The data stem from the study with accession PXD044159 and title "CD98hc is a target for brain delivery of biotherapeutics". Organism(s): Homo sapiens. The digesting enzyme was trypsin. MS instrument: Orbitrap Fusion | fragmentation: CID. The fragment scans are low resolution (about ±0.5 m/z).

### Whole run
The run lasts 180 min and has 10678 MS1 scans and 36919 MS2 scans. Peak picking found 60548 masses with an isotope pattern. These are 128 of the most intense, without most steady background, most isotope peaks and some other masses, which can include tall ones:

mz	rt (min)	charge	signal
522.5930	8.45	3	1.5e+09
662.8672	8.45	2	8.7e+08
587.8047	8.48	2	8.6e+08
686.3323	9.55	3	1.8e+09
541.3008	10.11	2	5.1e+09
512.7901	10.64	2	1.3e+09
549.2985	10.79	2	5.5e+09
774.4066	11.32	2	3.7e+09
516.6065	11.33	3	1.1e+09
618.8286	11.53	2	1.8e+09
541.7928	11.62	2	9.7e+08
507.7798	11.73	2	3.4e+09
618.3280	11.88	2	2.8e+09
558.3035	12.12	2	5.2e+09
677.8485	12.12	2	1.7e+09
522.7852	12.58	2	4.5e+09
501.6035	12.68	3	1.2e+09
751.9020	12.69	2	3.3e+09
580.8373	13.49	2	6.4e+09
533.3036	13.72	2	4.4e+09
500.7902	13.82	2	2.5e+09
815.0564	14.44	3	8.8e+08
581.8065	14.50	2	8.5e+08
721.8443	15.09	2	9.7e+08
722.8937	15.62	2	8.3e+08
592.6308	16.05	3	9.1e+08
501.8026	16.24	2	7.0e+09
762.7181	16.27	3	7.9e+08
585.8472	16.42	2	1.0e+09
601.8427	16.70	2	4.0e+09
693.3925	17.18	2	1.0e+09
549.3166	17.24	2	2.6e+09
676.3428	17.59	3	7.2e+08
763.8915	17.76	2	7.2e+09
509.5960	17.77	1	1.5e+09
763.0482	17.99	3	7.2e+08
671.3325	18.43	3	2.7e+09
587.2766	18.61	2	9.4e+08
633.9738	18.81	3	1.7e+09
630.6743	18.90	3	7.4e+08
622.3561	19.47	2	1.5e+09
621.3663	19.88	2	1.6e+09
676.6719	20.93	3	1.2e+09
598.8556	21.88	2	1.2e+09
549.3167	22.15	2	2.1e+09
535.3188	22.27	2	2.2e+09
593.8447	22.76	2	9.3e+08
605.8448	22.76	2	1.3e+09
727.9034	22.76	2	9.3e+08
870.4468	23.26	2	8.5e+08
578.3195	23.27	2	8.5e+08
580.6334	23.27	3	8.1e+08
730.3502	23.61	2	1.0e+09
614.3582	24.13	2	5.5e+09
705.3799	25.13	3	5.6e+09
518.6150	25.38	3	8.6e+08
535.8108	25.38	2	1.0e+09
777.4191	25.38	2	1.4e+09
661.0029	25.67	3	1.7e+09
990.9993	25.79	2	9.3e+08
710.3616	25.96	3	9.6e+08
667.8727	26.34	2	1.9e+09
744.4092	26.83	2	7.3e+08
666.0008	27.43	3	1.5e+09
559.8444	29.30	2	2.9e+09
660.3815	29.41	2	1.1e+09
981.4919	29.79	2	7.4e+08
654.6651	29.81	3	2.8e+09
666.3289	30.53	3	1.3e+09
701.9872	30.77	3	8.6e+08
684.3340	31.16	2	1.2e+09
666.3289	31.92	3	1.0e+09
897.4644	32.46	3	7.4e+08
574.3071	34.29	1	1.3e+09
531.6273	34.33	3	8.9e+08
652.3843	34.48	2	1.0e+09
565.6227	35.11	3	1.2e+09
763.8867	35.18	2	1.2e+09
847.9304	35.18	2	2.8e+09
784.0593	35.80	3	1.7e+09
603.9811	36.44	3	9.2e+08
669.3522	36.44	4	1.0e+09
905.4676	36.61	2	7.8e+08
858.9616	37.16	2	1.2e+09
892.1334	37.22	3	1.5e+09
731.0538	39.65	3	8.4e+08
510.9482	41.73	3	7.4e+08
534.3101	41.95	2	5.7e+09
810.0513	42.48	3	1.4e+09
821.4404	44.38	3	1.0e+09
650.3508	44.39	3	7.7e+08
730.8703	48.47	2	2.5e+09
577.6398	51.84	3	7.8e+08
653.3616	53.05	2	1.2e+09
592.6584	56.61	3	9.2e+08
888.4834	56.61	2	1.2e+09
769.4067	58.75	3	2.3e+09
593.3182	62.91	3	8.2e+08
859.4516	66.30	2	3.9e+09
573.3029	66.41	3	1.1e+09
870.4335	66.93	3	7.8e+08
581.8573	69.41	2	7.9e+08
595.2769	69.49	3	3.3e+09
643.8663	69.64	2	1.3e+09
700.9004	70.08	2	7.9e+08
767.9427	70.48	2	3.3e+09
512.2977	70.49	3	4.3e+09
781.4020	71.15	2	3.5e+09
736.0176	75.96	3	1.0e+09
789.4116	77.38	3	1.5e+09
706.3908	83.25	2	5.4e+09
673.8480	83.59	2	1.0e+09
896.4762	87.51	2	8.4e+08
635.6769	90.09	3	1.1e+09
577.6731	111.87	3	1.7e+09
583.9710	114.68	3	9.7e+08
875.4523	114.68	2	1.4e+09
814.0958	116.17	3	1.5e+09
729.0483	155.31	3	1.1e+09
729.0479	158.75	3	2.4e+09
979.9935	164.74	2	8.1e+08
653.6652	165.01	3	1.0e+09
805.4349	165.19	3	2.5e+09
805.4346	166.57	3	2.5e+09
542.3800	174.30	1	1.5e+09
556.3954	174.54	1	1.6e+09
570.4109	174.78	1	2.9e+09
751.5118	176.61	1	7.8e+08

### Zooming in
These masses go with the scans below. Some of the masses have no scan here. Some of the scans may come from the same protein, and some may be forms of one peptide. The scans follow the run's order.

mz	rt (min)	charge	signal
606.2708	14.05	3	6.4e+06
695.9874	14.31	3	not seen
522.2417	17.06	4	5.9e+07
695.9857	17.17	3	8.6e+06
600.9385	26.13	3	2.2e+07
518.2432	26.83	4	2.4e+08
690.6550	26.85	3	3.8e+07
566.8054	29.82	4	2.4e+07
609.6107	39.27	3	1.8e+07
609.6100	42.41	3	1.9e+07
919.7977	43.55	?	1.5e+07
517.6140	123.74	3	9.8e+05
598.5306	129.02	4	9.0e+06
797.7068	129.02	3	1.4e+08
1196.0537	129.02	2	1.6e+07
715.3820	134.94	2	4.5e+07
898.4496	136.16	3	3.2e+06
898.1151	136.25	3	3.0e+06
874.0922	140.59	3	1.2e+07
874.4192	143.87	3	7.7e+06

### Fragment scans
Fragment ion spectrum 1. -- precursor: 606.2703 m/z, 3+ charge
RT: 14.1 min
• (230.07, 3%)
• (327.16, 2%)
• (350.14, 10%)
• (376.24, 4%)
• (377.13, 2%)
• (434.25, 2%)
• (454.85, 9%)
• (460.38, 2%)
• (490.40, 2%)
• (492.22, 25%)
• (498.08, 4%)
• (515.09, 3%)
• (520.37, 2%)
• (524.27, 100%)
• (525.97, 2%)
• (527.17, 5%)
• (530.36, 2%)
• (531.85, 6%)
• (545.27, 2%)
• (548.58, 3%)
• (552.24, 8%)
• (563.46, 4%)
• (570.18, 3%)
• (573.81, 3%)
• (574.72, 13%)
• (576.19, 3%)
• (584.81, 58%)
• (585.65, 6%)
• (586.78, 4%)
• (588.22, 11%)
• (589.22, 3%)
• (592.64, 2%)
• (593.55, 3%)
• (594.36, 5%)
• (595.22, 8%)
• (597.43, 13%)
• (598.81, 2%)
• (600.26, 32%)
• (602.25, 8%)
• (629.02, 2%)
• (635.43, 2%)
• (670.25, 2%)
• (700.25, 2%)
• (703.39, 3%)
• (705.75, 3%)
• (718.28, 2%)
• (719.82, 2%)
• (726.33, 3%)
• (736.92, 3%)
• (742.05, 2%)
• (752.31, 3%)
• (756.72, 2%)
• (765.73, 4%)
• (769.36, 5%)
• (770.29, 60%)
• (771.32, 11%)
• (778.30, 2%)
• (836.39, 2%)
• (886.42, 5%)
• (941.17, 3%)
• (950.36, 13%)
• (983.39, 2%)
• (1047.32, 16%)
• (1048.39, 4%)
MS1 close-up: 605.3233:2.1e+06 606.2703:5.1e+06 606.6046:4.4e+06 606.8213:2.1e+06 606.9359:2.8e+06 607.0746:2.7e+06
Match: [+229.1629]-DEAGPAPPC[+57.0215]M[+15.9949]M[+15.9949]HSR - very likely
Annotation: 350.14 = y8^3 or b5^2; 434.25 = b7^2; 524.27 = y8^2; 527.17 = b3-H2O; 545.27 = b3; 600.26 = p-H2O^3; 602.25 = b4; 736.92 = y13^2; 752.31 = b6-H2O; 770.29 = b6; 771.32 = b6 isotope; 950.36 = y7; 1047.32 = y8; 1048.39 = y8 isotope

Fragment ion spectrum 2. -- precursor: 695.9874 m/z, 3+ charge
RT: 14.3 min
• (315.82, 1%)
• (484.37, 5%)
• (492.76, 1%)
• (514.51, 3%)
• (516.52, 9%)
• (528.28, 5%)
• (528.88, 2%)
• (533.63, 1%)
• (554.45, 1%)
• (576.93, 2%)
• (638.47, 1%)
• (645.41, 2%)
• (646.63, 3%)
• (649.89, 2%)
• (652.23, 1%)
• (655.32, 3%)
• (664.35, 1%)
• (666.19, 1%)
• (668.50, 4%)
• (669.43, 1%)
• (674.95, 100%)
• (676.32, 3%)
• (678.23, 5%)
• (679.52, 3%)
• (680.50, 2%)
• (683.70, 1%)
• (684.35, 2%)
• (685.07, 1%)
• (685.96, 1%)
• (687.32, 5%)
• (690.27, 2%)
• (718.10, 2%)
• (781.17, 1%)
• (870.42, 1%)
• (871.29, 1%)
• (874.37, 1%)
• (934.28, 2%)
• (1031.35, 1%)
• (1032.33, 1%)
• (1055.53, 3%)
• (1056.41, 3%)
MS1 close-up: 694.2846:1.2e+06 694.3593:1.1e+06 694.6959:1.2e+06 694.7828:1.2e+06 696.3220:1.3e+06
Match: [+229.1629]-ERDEAGPAPPC[+57.0215]MM[+15.9949]HSR - toss-up or [+229.1629]-ERDEAGPAPPC[+57.0215]M[+15.9949]MHSR - toss-up
The peaks do not settle the modification site.
Annotation (first sequence): 516.52 = y8^2; 655.32 = y12-H2O^2; 690.27 = p-H2O^3; 934.28 = y7; 1055.53 = b8

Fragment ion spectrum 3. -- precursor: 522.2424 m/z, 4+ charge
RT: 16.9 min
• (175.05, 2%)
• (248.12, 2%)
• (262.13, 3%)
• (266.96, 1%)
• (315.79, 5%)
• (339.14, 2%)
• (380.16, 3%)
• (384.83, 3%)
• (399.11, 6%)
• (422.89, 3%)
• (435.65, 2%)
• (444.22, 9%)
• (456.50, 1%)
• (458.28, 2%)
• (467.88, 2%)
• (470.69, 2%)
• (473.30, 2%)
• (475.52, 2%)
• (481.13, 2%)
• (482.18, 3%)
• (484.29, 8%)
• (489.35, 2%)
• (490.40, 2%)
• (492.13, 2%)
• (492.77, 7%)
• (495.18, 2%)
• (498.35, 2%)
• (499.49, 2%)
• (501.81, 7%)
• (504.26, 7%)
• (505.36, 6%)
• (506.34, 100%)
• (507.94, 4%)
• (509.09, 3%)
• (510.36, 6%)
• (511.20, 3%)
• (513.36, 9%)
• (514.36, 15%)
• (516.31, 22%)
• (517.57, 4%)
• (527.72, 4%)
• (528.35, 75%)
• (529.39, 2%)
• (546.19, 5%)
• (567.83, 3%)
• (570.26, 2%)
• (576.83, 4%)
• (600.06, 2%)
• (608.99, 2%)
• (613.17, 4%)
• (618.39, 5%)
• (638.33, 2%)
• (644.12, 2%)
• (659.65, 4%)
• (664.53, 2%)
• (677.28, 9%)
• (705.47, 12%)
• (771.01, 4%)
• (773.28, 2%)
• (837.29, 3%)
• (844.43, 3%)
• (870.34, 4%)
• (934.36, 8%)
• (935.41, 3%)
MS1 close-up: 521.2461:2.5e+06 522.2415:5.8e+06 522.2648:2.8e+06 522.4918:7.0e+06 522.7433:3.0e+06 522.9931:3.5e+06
Match: [+229.1629]-ERDEAGPAPPC[+57.0215]MM[+15.9949]HSR - very likely
Annotation: 262.13 = y2; 399.11 = y3; 444.22 = b6^2; 516.31 = y8^2; 528.35 = b8^2; 546.19 = y4; 664.53 = y12^2; 677.28 = y5; 705.47 = b11^2; 771.01 = b12^2; 837.29 = y6; 844.43 = b13^2; 934.36 = y7; 935.41 = y7 isotope

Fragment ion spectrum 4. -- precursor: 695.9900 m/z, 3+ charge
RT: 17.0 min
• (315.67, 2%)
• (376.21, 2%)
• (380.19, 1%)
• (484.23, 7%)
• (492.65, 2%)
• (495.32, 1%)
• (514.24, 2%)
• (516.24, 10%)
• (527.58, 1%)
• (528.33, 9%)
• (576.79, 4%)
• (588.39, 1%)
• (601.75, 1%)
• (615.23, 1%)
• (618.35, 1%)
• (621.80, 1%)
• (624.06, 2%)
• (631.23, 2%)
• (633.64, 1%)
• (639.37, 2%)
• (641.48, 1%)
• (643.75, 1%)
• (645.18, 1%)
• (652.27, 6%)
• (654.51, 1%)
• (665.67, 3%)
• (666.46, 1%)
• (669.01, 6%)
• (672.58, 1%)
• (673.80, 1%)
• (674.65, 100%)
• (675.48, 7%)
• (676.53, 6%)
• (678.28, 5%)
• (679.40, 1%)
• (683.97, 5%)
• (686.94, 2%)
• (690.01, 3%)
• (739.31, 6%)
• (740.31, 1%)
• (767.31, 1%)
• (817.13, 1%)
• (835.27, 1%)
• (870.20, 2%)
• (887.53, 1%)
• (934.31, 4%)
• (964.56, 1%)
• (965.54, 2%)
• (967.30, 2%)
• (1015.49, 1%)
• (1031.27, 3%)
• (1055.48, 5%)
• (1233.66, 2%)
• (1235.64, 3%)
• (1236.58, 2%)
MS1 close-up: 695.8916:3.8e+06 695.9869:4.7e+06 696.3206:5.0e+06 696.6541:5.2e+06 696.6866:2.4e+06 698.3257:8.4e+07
Match: [+229.1629]-ERDEAGPAPPC[+57.0215]M[+15.9949]MHSR - toss-up or [+229.1629]-ERDEAGPAPPC[+57.0215]MM[+15.9949]HSR - toss-up
The peaks do not settle the modification site.
Annotation (first sequence): 315.67 = b3^2; 516.24 = y8^2; 528.33 = b8^2; 690.01 = p-H2O^3; 934.31 = y7; 1031.27 = y8; 1055.48 = b8

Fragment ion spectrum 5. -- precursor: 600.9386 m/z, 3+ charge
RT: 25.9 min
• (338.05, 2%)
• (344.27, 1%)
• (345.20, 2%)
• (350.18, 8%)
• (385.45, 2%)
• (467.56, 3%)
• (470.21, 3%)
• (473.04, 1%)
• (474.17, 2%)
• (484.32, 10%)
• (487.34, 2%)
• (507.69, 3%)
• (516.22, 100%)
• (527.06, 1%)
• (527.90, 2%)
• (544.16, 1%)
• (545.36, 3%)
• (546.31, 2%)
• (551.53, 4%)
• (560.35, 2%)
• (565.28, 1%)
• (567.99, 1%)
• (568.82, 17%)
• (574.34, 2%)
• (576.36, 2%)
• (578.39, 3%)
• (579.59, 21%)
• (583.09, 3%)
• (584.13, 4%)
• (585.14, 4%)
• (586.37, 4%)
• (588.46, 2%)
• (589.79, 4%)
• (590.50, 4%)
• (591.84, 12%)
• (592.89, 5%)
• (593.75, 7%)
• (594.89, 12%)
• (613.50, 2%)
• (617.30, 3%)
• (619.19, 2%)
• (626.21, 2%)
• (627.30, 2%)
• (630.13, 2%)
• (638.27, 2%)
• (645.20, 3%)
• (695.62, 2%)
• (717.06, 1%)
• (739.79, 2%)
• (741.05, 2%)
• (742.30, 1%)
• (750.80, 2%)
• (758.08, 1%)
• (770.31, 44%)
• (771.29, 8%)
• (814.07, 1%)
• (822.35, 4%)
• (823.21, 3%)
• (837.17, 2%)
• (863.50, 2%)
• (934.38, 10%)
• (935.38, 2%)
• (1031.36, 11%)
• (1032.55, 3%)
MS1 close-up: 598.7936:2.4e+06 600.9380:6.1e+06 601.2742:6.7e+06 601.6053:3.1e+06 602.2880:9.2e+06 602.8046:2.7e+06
Against scan 1, this peptide measures about 16.00 Da lighter. The peaks in common include that scan's b3. Moved by the same mass, divided by the ion's charge: that scan's y7 to 934.38, y8 to 1031.36, y8^2 to 516.22.
Match: [+229.1629]-DEAGPAPPC[+57.0215]MM[+15.9949]HSR - very likely or [+229.1629]-DEAGPAPPC[+57.0215]M[+15.9949]MHSR - long shot
The peaks do not settle the modification site.
Annotation (first sequence): 345.20 = b1; 350.18 = b5^2; 467.56 = y7^2; 516.22 = y8^2; 545.36 = b3; 594.89 = p-H2O^3; 770.31 = b6 or b12^2; 934.38 = y7; 935.38 = y7 isotope; 1031.36 = y8; 1032.55 = y8 isotope

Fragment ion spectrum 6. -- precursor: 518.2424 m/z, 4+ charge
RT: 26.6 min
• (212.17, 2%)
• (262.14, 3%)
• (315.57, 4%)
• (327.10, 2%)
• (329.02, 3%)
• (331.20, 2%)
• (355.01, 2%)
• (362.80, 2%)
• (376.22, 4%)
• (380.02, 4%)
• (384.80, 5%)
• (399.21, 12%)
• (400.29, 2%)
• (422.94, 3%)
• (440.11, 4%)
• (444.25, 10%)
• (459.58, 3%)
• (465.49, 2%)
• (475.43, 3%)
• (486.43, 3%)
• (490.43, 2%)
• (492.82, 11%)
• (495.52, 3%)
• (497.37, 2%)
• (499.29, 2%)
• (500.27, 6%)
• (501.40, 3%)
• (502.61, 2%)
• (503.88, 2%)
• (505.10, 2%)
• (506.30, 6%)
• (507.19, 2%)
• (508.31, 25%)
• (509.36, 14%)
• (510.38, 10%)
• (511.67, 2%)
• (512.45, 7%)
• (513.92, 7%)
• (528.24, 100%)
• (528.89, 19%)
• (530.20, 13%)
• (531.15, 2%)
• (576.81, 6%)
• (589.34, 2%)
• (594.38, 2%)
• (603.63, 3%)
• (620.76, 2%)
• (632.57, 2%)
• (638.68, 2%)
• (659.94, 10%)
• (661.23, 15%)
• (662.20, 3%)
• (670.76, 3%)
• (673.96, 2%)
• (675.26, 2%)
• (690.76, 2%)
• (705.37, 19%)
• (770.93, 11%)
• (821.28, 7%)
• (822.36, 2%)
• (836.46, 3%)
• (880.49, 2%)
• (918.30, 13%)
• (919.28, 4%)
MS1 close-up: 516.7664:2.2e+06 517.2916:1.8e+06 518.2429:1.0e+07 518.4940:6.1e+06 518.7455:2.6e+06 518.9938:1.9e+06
Relative to scan 3, the neutral mass is about 16.00 Da lighter. Recurring here: that scan's b6^2, b8^2, b11^2, b12^2, y2 and y3. Shifted by that mass, divided by the ion's charge: that scan's b13^2 to 836.46, y4 to 530.20, y5 to 661.23, y6 to 821.28, y7 to 918.30.
Match: [+229.1629]-ERDEAGPAPPC[+57.0215]MMHSR - near certain
Annotation: 262.14 = y2; 399.21 = y3; 400.29 = y3 isotope; 444.25 = b6^2; 492.82 = b7^2; 508.31 = y8^2; 528.24 = b8^2; 530.20 = y4; 531.15 = y4 isotope; 576.81 = b9^2; 661.23 = y5; 662.20 = y5 isotope; 705.37 = b11^2; 770.93 = b12^2; 821.28 = y6; 822.36 = y6 isotope; 836.46 = b13^2; 918.30 = y7; 919.28 = y7 isotope

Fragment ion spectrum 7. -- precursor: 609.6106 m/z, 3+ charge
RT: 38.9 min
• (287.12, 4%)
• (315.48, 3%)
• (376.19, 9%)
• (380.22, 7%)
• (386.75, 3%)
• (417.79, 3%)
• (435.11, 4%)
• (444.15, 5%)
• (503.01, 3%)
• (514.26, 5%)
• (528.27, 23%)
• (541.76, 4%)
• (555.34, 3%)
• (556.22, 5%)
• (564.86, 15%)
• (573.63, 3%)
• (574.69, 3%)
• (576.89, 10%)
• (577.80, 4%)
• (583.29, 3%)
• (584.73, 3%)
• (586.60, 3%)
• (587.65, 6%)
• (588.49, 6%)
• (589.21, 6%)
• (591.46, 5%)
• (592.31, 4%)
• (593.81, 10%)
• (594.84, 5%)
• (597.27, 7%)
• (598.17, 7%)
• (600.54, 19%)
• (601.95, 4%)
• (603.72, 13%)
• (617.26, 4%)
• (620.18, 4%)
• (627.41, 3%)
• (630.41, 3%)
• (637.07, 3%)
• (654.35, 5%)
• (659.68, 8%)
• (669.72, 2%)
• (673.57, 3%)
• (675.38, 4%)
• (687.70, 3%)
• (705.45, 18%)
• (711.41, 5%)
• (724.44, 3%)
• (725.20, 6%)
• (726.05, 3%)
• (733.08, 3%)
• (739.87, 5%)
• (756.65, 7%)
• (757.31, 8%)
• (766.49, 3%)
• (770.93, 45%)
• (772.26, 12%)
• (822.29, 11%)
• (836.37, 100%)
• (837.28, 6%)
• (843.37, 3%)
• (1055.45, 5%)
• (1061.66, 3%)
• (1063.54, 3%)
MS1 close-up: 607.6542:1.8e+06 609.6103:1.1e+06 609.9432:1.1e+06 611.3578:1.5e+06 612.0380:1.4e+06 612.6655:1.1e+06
Compared with scan 6, the neutral mass is about 243.13 Da lighter. Recurring here: scan 6's b8^2, b9^2, b11^2, b12^2 and b13^2. Shifted by that mass: that scan's y4 to 287.12 (y2 here), y7 to 675.38 (y5 here).
Match: [+229.1629]-ERDEAGPAPPC[+57.0215]MMH - near certain
Annotation: 287.12 = y2; 528.27 = b8^2; 576.89 = b9^2; 603.72 = p-H2O^3; 630.41 = b3; 675.38 = y5; 705.45 = b11^2; 770.93 = b12^2; 772.26 = y6; 836.37 = b13^2; 843.37 = y7; 1055.45 = b8

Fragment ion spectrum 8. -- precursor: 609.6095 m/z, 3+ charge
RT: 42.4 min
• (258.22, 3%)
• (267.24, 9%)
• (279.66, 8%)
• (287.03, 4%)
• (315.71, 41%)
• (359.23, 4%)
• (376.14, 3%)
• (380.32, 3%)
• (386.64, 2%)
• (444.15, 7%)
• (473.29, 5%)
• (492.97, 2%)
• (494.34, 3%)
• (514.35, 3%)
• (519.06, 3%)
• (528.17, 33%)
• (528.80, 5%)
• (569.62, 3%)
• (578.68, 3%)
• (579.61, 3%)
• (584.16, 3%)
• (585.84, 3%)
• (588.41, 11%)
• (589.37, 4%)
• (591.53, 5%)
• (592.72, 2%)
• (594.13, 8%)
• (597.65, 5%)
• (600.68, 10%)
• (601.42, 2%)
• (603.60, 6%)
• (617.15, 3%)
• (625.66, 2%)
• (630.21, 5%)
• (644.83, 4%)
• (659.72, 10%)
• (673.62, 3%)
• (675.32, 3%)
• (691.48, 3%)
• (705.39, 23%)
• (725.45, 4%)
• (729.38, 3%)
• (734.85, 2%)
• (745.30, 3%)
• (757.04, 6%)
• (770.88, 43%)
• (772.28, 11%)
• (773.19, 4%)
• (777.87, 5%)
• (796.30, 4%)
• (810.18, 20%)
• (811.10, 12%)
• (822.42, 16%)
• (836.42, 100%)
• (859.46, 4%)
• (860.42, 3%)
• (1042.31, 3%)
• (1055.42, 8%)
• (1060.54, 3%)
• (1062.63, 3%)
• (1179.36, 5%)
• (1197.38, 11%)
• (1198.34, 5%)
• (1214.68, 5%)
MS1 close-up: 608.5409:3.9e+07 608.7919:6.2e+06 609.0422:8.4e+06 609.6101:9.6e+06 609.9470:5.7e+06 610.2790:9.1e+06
Same precursor as scan 7, but 4 min later. Shared peaks include that scan's b8, b8^2, b11^2, b12^2, b13^2, y2, y5 and y6.
Match: [+229.1629]-ERDEAGPAPPC[+57.0215]MMH - near certain
Annotation: 287.03 = y2; 315.71 = b3^2; 359.23 = b1; 528.17 = b8^2; 630.21 = b3; 675.32 = y5; 705.39 = b11^2; 734.85 = y13^2; 770.88 = b12^2; 772.28 = y6; 773.19 = y6 isotope; 836.42 = b13^2; 1055.42 = b8; 1197.38 = y11; 1198.34 = y11 isotope

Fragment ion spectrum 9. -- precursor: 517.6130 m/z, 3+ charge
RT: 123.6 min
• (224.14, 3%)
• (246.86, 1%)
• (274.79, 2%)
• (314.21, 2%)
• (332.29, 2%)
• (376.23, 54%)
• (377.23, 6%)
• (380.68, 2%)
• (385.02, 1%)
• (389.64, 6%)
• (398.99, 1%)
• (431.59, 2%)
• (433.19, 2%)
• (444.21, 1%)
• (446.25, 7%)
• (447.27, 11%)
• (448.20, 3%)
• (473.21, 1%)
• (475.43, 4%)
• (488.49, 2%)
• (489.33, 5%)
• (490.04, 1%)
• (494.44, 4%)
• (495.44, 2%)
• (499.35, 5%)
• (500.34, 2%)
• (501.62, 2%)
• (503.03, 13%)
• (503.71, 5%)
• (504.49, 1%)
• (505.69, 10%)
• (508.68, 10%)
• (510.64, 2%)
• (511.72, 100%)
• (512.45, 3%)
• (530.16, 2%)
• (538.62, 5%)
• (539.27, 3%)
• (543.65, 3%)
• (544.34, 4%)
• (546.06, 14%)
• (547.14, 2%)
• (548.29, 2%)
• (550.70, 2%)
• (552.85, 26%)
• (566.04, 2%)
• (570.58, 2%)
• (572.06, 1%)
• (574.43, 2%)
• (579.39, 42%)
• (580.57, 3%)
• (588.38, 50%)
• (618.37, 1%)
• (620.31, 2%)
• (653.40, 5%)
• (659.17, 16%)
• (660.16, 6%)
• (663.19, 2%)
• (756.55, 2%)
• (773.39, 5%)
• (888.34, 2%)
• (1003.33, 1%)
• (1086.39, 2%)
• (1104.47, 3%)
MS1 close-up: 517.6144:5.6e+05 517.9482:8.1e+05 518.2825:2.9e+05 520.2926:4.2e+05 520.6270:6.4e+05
Match: FGDLLNIDDTAK[+229.1629] - near certain
Annotation: 224.14 = y2^2; 376.23 = y1; 377.23 = y1 isotope; 389.64 = y5^2; 433.19 = b4; 446.25 = y6^2; 447.27 = y2; 448.20 = y2 isotope; 503.03 = y7^2; 511.72 = p-H2O^3; 546.06 = b5; 547.14 = b5 isotope; 552.85 = b10^2; 579.39 = b11-H2O^2; 588.38 = b11^2; 773.39 = b7; 888.34 = b8; 1104.47 = b10

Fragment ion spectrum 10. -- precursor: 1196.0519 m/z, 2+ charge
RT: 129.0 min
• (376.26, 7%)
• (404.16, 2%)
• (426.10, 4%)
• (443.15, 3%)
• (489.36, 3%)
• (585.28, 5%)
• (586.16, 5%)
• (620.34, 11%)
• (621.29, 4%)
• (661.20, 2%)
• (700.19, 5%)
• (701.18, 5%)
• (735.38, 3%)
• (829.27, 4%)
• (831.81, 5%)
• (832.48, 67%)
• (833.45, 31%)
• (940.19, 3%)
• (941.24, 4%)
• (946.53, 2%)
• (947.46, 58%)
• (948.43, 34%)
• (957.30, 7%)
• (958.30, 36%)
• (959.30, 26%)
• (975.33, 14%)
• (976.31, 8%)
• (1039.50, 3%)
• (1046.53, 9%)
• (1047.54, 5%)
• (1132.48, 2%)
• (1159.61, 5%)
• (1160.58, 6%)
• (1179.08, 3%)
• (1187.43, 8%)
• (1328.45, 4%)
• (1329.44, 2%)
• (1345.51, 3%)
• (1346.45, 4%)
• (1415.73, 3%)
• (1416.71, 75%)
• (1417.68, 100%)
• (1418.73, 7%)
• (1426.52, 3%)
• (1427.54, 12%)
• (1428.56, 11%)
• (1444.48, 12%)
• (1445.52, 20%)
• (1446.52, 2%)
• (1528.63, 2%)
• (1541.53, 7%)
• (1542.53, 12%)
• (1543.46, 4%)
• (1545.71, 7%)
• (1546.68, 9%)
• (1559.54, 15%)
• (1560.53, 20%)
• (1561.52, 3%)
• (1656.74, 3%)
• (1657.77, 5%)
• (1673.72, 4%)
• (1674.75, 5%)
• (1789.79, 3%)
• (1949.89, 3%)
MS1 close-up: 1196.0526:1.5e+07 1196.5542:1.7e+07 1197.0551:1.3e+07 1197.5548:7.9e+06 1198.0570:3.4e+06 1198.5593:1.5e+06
Match: QWQC[+57.0215]DQEPC[+57.0215]LVDPDMIK[+229.1629] - near certain
Annotation: 376.26 = y1; 426.10 = b3-NH3; 443.15 = b3; 489.36 = y2; 585.28 = b4-H2O; 620.34 = y3; 621.29 = y3 isotope; 700.19 = b5-H2O; 735.38 = y4; 829.27 = b6-NH3; 832.48 = y5; 833.45 = y5 isotope; 947.46 = y6; 948.43 = y6 isotope; 957.30 = b7-H2O; 958.30 = b7-NH3; 959.30 = b7-NH3 isotope; 975.33 = b7; 976.31 = b7 isotope; 1046.53 = y7; 1047.54 = y7 isotope; 1159.61 = y8; 1328.45 = b10-NH3; 1329.44 = b10-NH3 isotope; 1345.51 = b10; 1416.71 = y10; 1426.52 = b11-H2O; 1427.54 = b11-NH3; 1428.56 = b11-NH3 isotope; 1444.48 = b11; 1528.63 = y11-NH3; 1541.53 = b12-H2O; 1542.53 = b12-NH3; 1543.46 = b12-NH3 isotope; 1545.71 = y11; 1559.54 = b12; 1673.72 = y12; 1674.75 = y12 isotope

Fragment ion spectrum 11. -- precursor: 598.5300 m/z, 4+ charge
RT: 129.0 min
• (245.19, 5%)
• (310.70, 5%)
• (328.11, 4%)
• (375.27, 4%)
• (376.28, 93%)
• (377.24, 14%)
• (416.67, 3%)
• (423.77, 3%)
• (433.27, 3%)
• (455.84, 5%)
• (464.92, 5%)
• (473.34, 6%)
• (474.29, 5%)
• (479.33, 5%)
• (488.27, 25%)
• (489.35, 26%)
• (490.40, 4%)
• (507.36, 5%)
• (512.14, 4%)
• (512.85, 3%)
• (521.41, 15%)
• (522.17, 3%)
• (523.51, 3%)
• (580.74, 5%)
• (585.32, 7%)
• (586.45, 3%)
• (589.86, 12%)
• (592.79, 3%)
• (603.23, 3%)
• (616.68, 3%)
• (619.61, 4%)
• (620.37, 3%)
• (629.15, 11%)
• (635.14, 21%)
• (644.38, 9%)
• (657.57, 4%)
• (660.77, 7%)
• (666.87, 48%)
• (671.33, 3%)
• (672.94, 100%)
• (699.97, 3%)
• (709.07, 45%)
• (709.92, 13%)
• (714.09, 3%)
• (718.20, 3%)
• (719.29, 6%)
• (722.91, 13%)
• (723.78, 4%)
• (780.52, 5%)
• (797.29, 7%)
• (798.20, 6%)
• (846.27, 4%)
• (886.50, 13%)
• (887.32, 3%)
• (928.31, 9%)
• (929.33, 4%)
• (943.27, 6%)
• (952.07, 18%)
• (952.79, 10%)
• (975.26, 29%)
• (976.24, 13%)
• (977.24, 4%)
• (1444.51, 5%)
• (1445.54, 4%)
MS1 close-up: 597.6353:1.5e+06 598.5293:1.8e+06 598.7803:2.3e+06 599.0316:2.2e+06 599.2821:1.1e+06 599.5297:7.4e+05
The same neutral mass as scan 10, at another charge and at about the same time. Shared peaks include that scan's b11, y1 and y2.
Match: QWQC[+57.0215]DQEPC[+57.0215]LVDPDMIK[+229.1629] - near certain
Annotation: 245.19 = y2^2; 310.70 = y3^2; 376.28 = y1; 377.24 = y1 isotope; 488.27 = b7^2; 489.35 = y2; 490.40 = y2 isotope; 603.23 = b4; 616.68 = b9^2; 672.94 = b10^2 or b16^3; 709.07 = y10^2; 718.20 = b5; 722.91 = b11^2; 780.52 = b12^2; 846.27 = b6; 886.50 = b14^2; 952.07 = b15^2; 975.26 = b7 or y14^2; 1444.51 = b11; 1445.54 = b11 isotope

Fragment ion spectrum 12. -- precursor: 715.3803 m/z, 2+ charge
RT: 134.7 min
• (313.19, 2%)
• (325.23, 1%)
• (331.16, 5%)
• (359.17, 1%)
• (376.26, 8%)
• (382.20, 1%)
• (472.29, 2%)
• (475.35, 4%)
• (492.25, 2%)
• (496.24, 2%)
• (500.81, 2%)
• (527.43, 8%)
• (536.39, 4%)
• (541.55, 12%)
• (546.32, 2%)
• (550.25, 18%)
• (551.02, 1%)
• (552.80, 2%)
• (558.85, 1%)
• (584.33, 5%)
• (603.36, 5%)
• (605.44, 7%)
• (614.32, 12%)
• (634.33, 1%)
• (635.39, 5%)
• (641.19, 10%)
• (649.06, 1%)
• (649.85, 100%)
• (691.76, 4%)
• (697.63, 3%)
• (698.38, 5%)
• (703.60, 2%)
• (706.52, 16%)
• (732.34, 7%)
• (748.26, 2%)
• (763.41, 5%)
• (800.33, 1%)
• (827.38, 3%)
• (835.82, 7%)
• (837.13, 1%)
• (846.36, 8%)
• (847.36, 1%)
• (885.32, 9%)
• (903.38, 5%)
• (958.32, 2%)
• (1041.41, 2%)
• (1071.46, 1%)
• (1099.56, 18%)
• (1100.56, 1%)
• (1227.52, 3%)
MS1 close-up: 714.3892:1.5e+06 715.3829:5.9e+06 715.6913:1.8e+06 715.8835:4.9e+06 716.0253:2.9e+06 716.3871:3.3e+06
Match: [+229.1629]-ELMENGPVQAL - near certain
Annotation: 313.19 = y3-H2O; 472.29 = b2; 527.43 = y5; 584.33 = y6; 603.36 = b3; 698.38 = y7; 706.52 = p-H2O^2; 732.34 = b4; 827.38 = y8; 846.36 = b5; 847.36 = b5 isotope; 885.32 = b6-H2O; 903.38 = b6; 1099.56 = b8; 1100.56 = b8 isotope; 1227.52 = b9

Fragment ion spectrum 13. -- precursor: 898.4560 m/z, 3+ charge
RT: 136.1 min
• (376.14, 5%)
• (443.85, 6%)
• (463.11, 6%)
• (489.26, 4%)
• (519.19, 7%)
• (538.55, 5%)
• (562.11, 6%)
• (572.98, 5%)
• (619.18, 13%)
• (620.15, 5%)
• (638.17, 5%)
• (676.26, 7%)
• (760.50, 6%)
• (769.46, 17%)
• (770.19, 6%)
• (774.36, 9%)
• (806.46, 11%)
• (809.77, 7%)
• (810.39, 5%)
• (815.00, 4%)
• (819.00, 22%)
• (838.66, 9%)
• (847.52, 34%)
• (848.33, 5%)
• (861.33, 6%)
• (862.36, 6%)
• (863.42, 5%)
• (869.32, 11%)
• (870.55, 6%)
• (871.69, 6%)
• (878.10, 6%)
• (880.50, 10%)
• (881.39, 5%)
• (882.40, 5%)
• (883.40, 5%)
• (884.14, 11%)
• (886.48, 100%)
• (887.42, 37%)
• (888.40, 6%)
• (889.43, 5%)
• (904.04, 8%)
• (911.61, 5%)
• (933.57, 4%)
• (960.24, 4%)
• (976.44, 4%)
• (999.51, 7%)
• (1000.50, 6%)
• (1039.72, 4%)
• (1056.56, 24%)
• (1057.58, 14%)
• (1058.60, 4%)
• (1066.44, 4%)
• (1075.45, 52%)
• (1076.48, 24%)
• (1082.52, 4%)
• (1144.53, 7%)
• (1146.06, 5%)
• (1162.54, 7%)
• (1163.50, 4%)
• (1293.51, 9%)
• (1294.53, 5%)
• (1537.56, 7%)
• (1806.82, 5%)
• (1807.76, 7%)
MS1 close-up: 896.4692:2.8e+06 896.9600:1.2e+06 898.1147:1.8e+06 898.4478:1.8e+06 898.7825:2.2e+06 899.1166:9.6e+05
Match: [+229.1629]-STQDLSDVSMDEVGIPLRN[+0.9840]TER with an M+1 precursor - very likely
Annotation: 443.85 = y7^2; 676.26 = y5; 769.46 = b12^2; 774.36 = b5; 819.00 = b13^2; 838.66 = b14-H2O^2; 847.52 = b14^2; 861.33 = b6; 869.32 = y7-NH3; 886.48 = y7; 887.42 = y7 isotope; 904.04 = b15^2; 976.44 = b7; 999.51 = y8; 1000.50 = y8 isotope; 1056.56 = y9; 1057.58 = y9 isotope; 1075.45 = b8; 1076.48 = b8 isotope; 1162.54 = b9; 1163.50 = b9 isotope; 1293.51 = b10; 1294.53 = b10 isotope; 1537.56 = b12; 1806.82 = b15

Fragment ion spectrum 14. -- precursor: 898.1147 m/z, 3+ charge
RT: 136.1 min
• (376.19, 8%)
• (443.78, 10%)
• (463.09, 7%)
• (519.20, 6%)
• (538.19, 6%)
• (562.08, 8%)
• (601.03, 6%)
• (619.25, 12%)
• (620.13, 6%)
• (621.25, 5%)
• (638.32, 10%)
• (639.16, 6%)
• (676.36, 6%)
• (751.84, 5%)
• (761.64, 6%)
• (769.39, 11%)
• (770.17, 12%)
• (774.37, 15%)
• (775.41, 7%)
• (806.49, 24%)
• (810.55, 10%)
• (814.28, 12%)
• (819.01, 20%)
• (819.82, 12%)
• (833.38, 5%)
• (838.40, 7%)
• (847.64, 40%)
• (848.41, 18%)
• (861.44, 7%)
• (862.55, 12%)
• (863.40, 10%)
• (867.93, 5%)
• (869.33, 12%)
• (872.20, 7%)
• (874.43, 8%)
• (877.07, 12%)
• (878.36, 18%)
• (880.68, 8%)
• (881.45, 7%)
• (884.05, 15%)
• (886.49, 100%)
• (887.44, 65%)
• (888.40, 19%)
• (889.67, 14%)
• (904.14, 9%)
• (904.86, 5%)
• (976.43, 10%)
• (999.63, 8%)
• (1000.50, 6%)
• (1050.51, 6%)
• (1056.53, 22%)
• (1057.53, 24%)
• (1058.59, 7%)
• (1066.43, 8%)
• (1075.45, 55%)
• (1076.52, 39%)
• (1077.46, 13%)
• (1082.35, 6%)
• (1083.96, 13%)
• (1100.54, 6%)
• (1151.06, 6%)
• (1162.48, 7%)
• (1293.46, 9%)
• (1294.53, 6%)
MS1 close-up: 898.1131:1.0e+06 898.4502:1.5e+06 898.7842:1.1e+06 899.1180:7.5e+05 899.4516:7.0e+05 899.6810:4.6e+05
Match: [+229.1629]-STQDLSDVSMDEVGIPLR[+0.9840]NTER - very likely
Annotation: 443.78 = y7^2; 519.20 = y4; 676.36 = y5; 769.39 = b12^2; 774.37 = b5; 775.41 = b5 isotope; 819.01 = b13^2; 833.38 = a6; 838.40 = b14-H2O^2; 847.64 = b14^2; 861.44 = b6; 869.33 = y7-NH3; 886.49 = y7; 887.44 = y7 isotope; 904.14 = b15^2; 976.43 = b7; 999.63 = y8; 1000.50 = y8 isotope; 1056.53 = y9; 1057.53 = b8-H2O; 1058.59 = b8-H2O isotope; 1075.45 = b8; 1076.52 = b8 isotope; 1162.48 = b9; 1293.46 = b10; 1294.53 = b10 isotope

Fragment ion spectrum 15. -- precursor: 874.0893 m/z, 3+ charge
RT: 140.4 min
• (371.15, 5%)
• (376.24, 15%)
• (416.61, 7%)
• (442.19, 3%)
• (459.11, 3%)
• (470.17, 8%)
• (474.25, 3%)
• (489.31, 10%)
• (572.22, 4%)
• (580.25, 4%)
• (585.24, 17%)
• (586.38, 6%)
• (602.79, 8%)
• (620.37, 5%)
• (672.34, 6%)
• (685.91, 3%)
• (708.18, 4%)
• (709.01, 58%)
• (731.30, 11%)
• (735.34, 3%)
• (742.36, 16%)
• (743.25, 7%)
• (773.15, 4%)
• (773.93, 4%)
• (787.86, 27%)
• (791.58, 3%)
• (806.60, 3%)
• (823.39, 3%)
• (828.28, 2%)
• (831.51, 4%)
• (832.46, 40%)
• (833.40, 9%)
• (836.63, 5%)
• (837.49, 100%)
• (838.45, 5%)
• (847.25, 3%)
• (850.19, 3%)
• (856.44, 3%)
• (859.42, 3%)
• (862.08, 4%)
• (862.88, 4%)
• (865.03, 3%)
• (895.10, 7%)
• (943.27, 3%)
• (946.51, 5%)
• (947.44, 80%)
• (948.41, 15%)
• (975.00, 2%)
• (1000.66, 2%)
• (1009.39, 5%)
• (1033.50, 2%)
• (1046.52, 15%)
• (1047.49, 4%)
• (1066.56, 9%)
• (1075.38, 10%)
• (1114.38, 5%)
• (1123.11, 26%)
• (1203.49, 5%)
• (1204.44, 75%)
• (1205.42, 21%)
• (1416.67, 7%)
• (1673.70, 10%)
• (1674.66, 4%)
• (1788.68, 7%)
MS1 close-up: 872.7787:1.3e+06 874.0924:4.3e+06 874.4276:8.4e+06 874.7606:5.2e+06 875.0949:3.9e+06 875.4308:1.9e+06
Against scan 11, the neutral mass is about 229.16 Da heavier. Recurring here: that scan's y1, y2 and y10^2. Moved by the same mass, divided by the ion's charge: scan 11's b6 to 1075.38, b7^2 to 602.79, b9^2 to 731.30, b15^2 to 1066.56.
Match: [+229.1629]-QWQC[+57.0215]DQEPC[+57.0215]LVDPDMIK[+229.1629] - near certain
Annotation: 376.24 = y1; 489.31 = y2; 580.25 = y8^2; 602.79 = b7^2; 620.37 = y3; 672.34 = b3; 709.01 = y10^2; 731.30 = b9^2; 735.34 = y4; 787.86 = b10^2; 832.46 = y5; 833.40 = y5 isotope; 837.49 = y12^2 or b11^2; 947.44 = y6; 948.41 = y6 isotope; 975.00 = y14^2; 1046.52 = y7; 1047.49 = y7 isotope; 1066.56 = b15^2; 1075.38 = b6; 1123.11 = b16^2 or y16-H2O^2; 1204.44 = b7; 1205.42 = b7 isotope; 1416.67 = y10; 1673.70 = b11 or y12

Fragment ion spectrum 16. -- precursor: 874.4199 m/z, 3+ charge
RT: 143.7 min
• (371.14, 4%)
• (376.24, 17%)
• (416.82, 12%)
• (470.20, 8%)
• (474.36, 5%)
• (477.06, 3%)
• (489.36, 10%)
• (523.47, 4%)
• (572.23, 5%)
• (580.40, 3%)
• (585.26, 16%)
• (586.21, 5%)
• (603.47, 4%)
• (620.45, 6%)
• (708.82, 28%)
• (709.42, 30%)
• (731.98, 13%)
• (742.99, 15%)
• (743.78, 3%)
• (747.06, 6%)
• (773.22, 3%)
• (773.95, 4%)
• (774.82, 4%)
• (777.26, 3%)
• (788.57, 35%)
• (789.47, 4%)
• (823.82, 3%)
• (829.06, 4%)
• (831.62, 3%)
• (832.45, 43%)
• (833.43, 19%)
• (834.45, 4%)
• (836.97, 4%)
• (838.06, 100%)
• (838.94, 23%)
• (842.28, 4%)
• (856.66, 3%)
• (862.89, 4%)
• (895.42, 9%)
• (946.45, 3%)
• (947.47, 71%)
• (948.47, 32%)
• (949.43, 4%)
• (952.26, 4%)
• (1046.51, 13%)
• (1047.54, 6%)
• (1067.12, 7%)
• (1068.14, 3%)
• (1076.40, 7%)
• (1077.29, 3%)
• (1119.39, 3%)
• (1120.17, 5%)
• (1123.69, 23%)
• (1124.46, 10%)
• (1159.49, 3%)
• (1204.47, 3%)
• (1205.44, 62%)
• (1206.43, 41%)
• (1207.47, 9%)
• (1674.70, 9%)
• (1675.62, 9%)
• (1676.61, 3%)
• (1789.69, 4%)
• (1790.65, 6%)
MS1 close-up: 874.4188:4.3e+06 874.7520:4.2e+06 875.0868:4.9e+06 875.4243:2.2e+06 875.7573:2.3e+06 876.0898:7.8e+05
Relative to scan 15, this peptide measures about 0.99 Da heavier. The peaks in common include scan 15's y1, y2, y3, y5, y6, y7, y8^2 and y10^2.
Match: [+229.1629]-Q[+0.9840]WQC[+57.0215]DQEPC[+57.0215]LVDPDMIK[+229.1629] - likely or [+229.1629]-QWQ[+0.9840]C[+57.0215]DQEPC[+57.0215]LVDPDMIK[+229.1629] - long shot
The peaks do not settle the modification site.
Annotation (first sequence): 376.24 = y1; 416.82 = y5^2; 474.36 = y6^2; 489.36 = y2; 580.40 = y8^2; 620.45 = y3; 708.82 = y10^2; 731.98 = b9^2; 773.22 = y11^2; 788.57 = b10^2; 832.45 = y5; 838.06 = b11^2; 895.42 = b12^2 or y13^2; 947.47 = y6; 1046.51 = y7; 1047.54 = y7 isotope; 1067.12 = b15^2; 1076.40 = b6; 1077.29 = b6 isotope; 1123.69 = b16^2; 1159.49 = y8; 1205.44 = b7; 1206.43 = b7 isotope; 1674.70 = b11; 1675.62 = b11 isotope; 1789.69 = b12

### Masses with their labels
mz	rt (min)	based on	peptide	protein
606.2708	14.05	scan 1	[+229.1629]-DEAGPAPPC[+57.0215]M[+15.9949]M[+15.9949]HSR	TINAGL1
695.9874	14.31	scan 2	[+229.1629]-ERDEAGPAPPC[+57.0215]MM[+15.9949]HSR (site uncertain)	TINAGL1
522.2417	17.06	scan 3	[+229.1629]-ERDEAGPAPPC[+57.0215]MM[+15.9949]HSR	TINAGL1
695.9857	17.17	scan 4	[+229.1629]-ERDEAGPAPPC[+57.0215]M[+15.9949]MHSR (site uncertain)	TINAGL1
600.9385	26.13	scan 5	[+229.1629]-DEAGPAPPC[+57.0215]MM[+15.9949]HSR (site uncertain)	TINAGL1
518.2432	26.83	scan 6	[+229.1629]-ERDEAGPAPPC[+57.0215]MMHSR	TINAGL1
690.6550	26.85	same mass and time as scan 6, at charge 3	[+229.1629]-ERDEAGPAPPC[+57.0215]MMHSR	TINAGL1
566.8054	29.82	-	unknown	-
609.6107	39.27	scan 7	[+229.1629]-ERDEAGPAPPC[+57.0215]MMH	TINAGL1
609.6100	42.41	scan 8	[+229.1629]-ERDEAGPAPPC[+57.0215]MMH	TINAGL1
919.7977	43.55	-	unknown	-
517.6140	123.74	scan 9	FGDLLNIDDTAK[+229.1629]	SORBS1
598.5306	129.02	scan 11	QWQC[+57.0215]DQEPC[+57.0215]LVDPDMIK[+229.1629]	TINAGL1
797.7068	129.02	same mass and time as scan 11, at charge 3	QWQC[+57.0215]DQEPC[+57.0215]LVDPDMIK[+229.1629]	TINAGL1
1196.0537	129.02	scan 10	QWQC[+57.0215]DQEPC[+57.0215]LVDPDMIK[+229.1629]	TINAGL1
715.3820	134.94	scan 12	[+229.1629]-ELMENGPVQAL	TINAGL1
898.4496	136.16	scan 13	[+229.1629]-STQDLSDVSMDEVGIPLRN[+0.9840]TER with an M+1 precursor	SORBS1
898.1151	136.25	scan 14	[+229.1629]-STQDLSDVSMDEVGIPLR[+0.9840]NTER	SORBS1
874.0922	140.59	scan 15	[+229.1629]-QWQC[+57.0215]DQEPC[+57.0215]LVDPDMIK[+229.1629]	TINAGL1
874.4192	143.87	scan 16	[+229.1629]-Q[+0.9840]WQC[+57.0215]DQEPC[+57.0215]LVDPDMIK[+229.1629] (site uncertain)	TINAGL1

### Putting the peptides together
- Scans 1, 2, 3, 4, 5, 6, 7, 8, 10, 11, 12, 15 and 16: 5 peptides of Tubulointerstitial nephritis antigen-like (TINAGL1, Q9GZM7). These scans cover residues 132-148, 299-314 and 356-366 of its 467 residues.
- Scans 9, 13 and 14: 2 peptides of Sorbin and SH3 domain-containing protein 1 (SORBS1, Q9BX66). These scans cover residues 369-390 and 777-788 of its 1292 residues.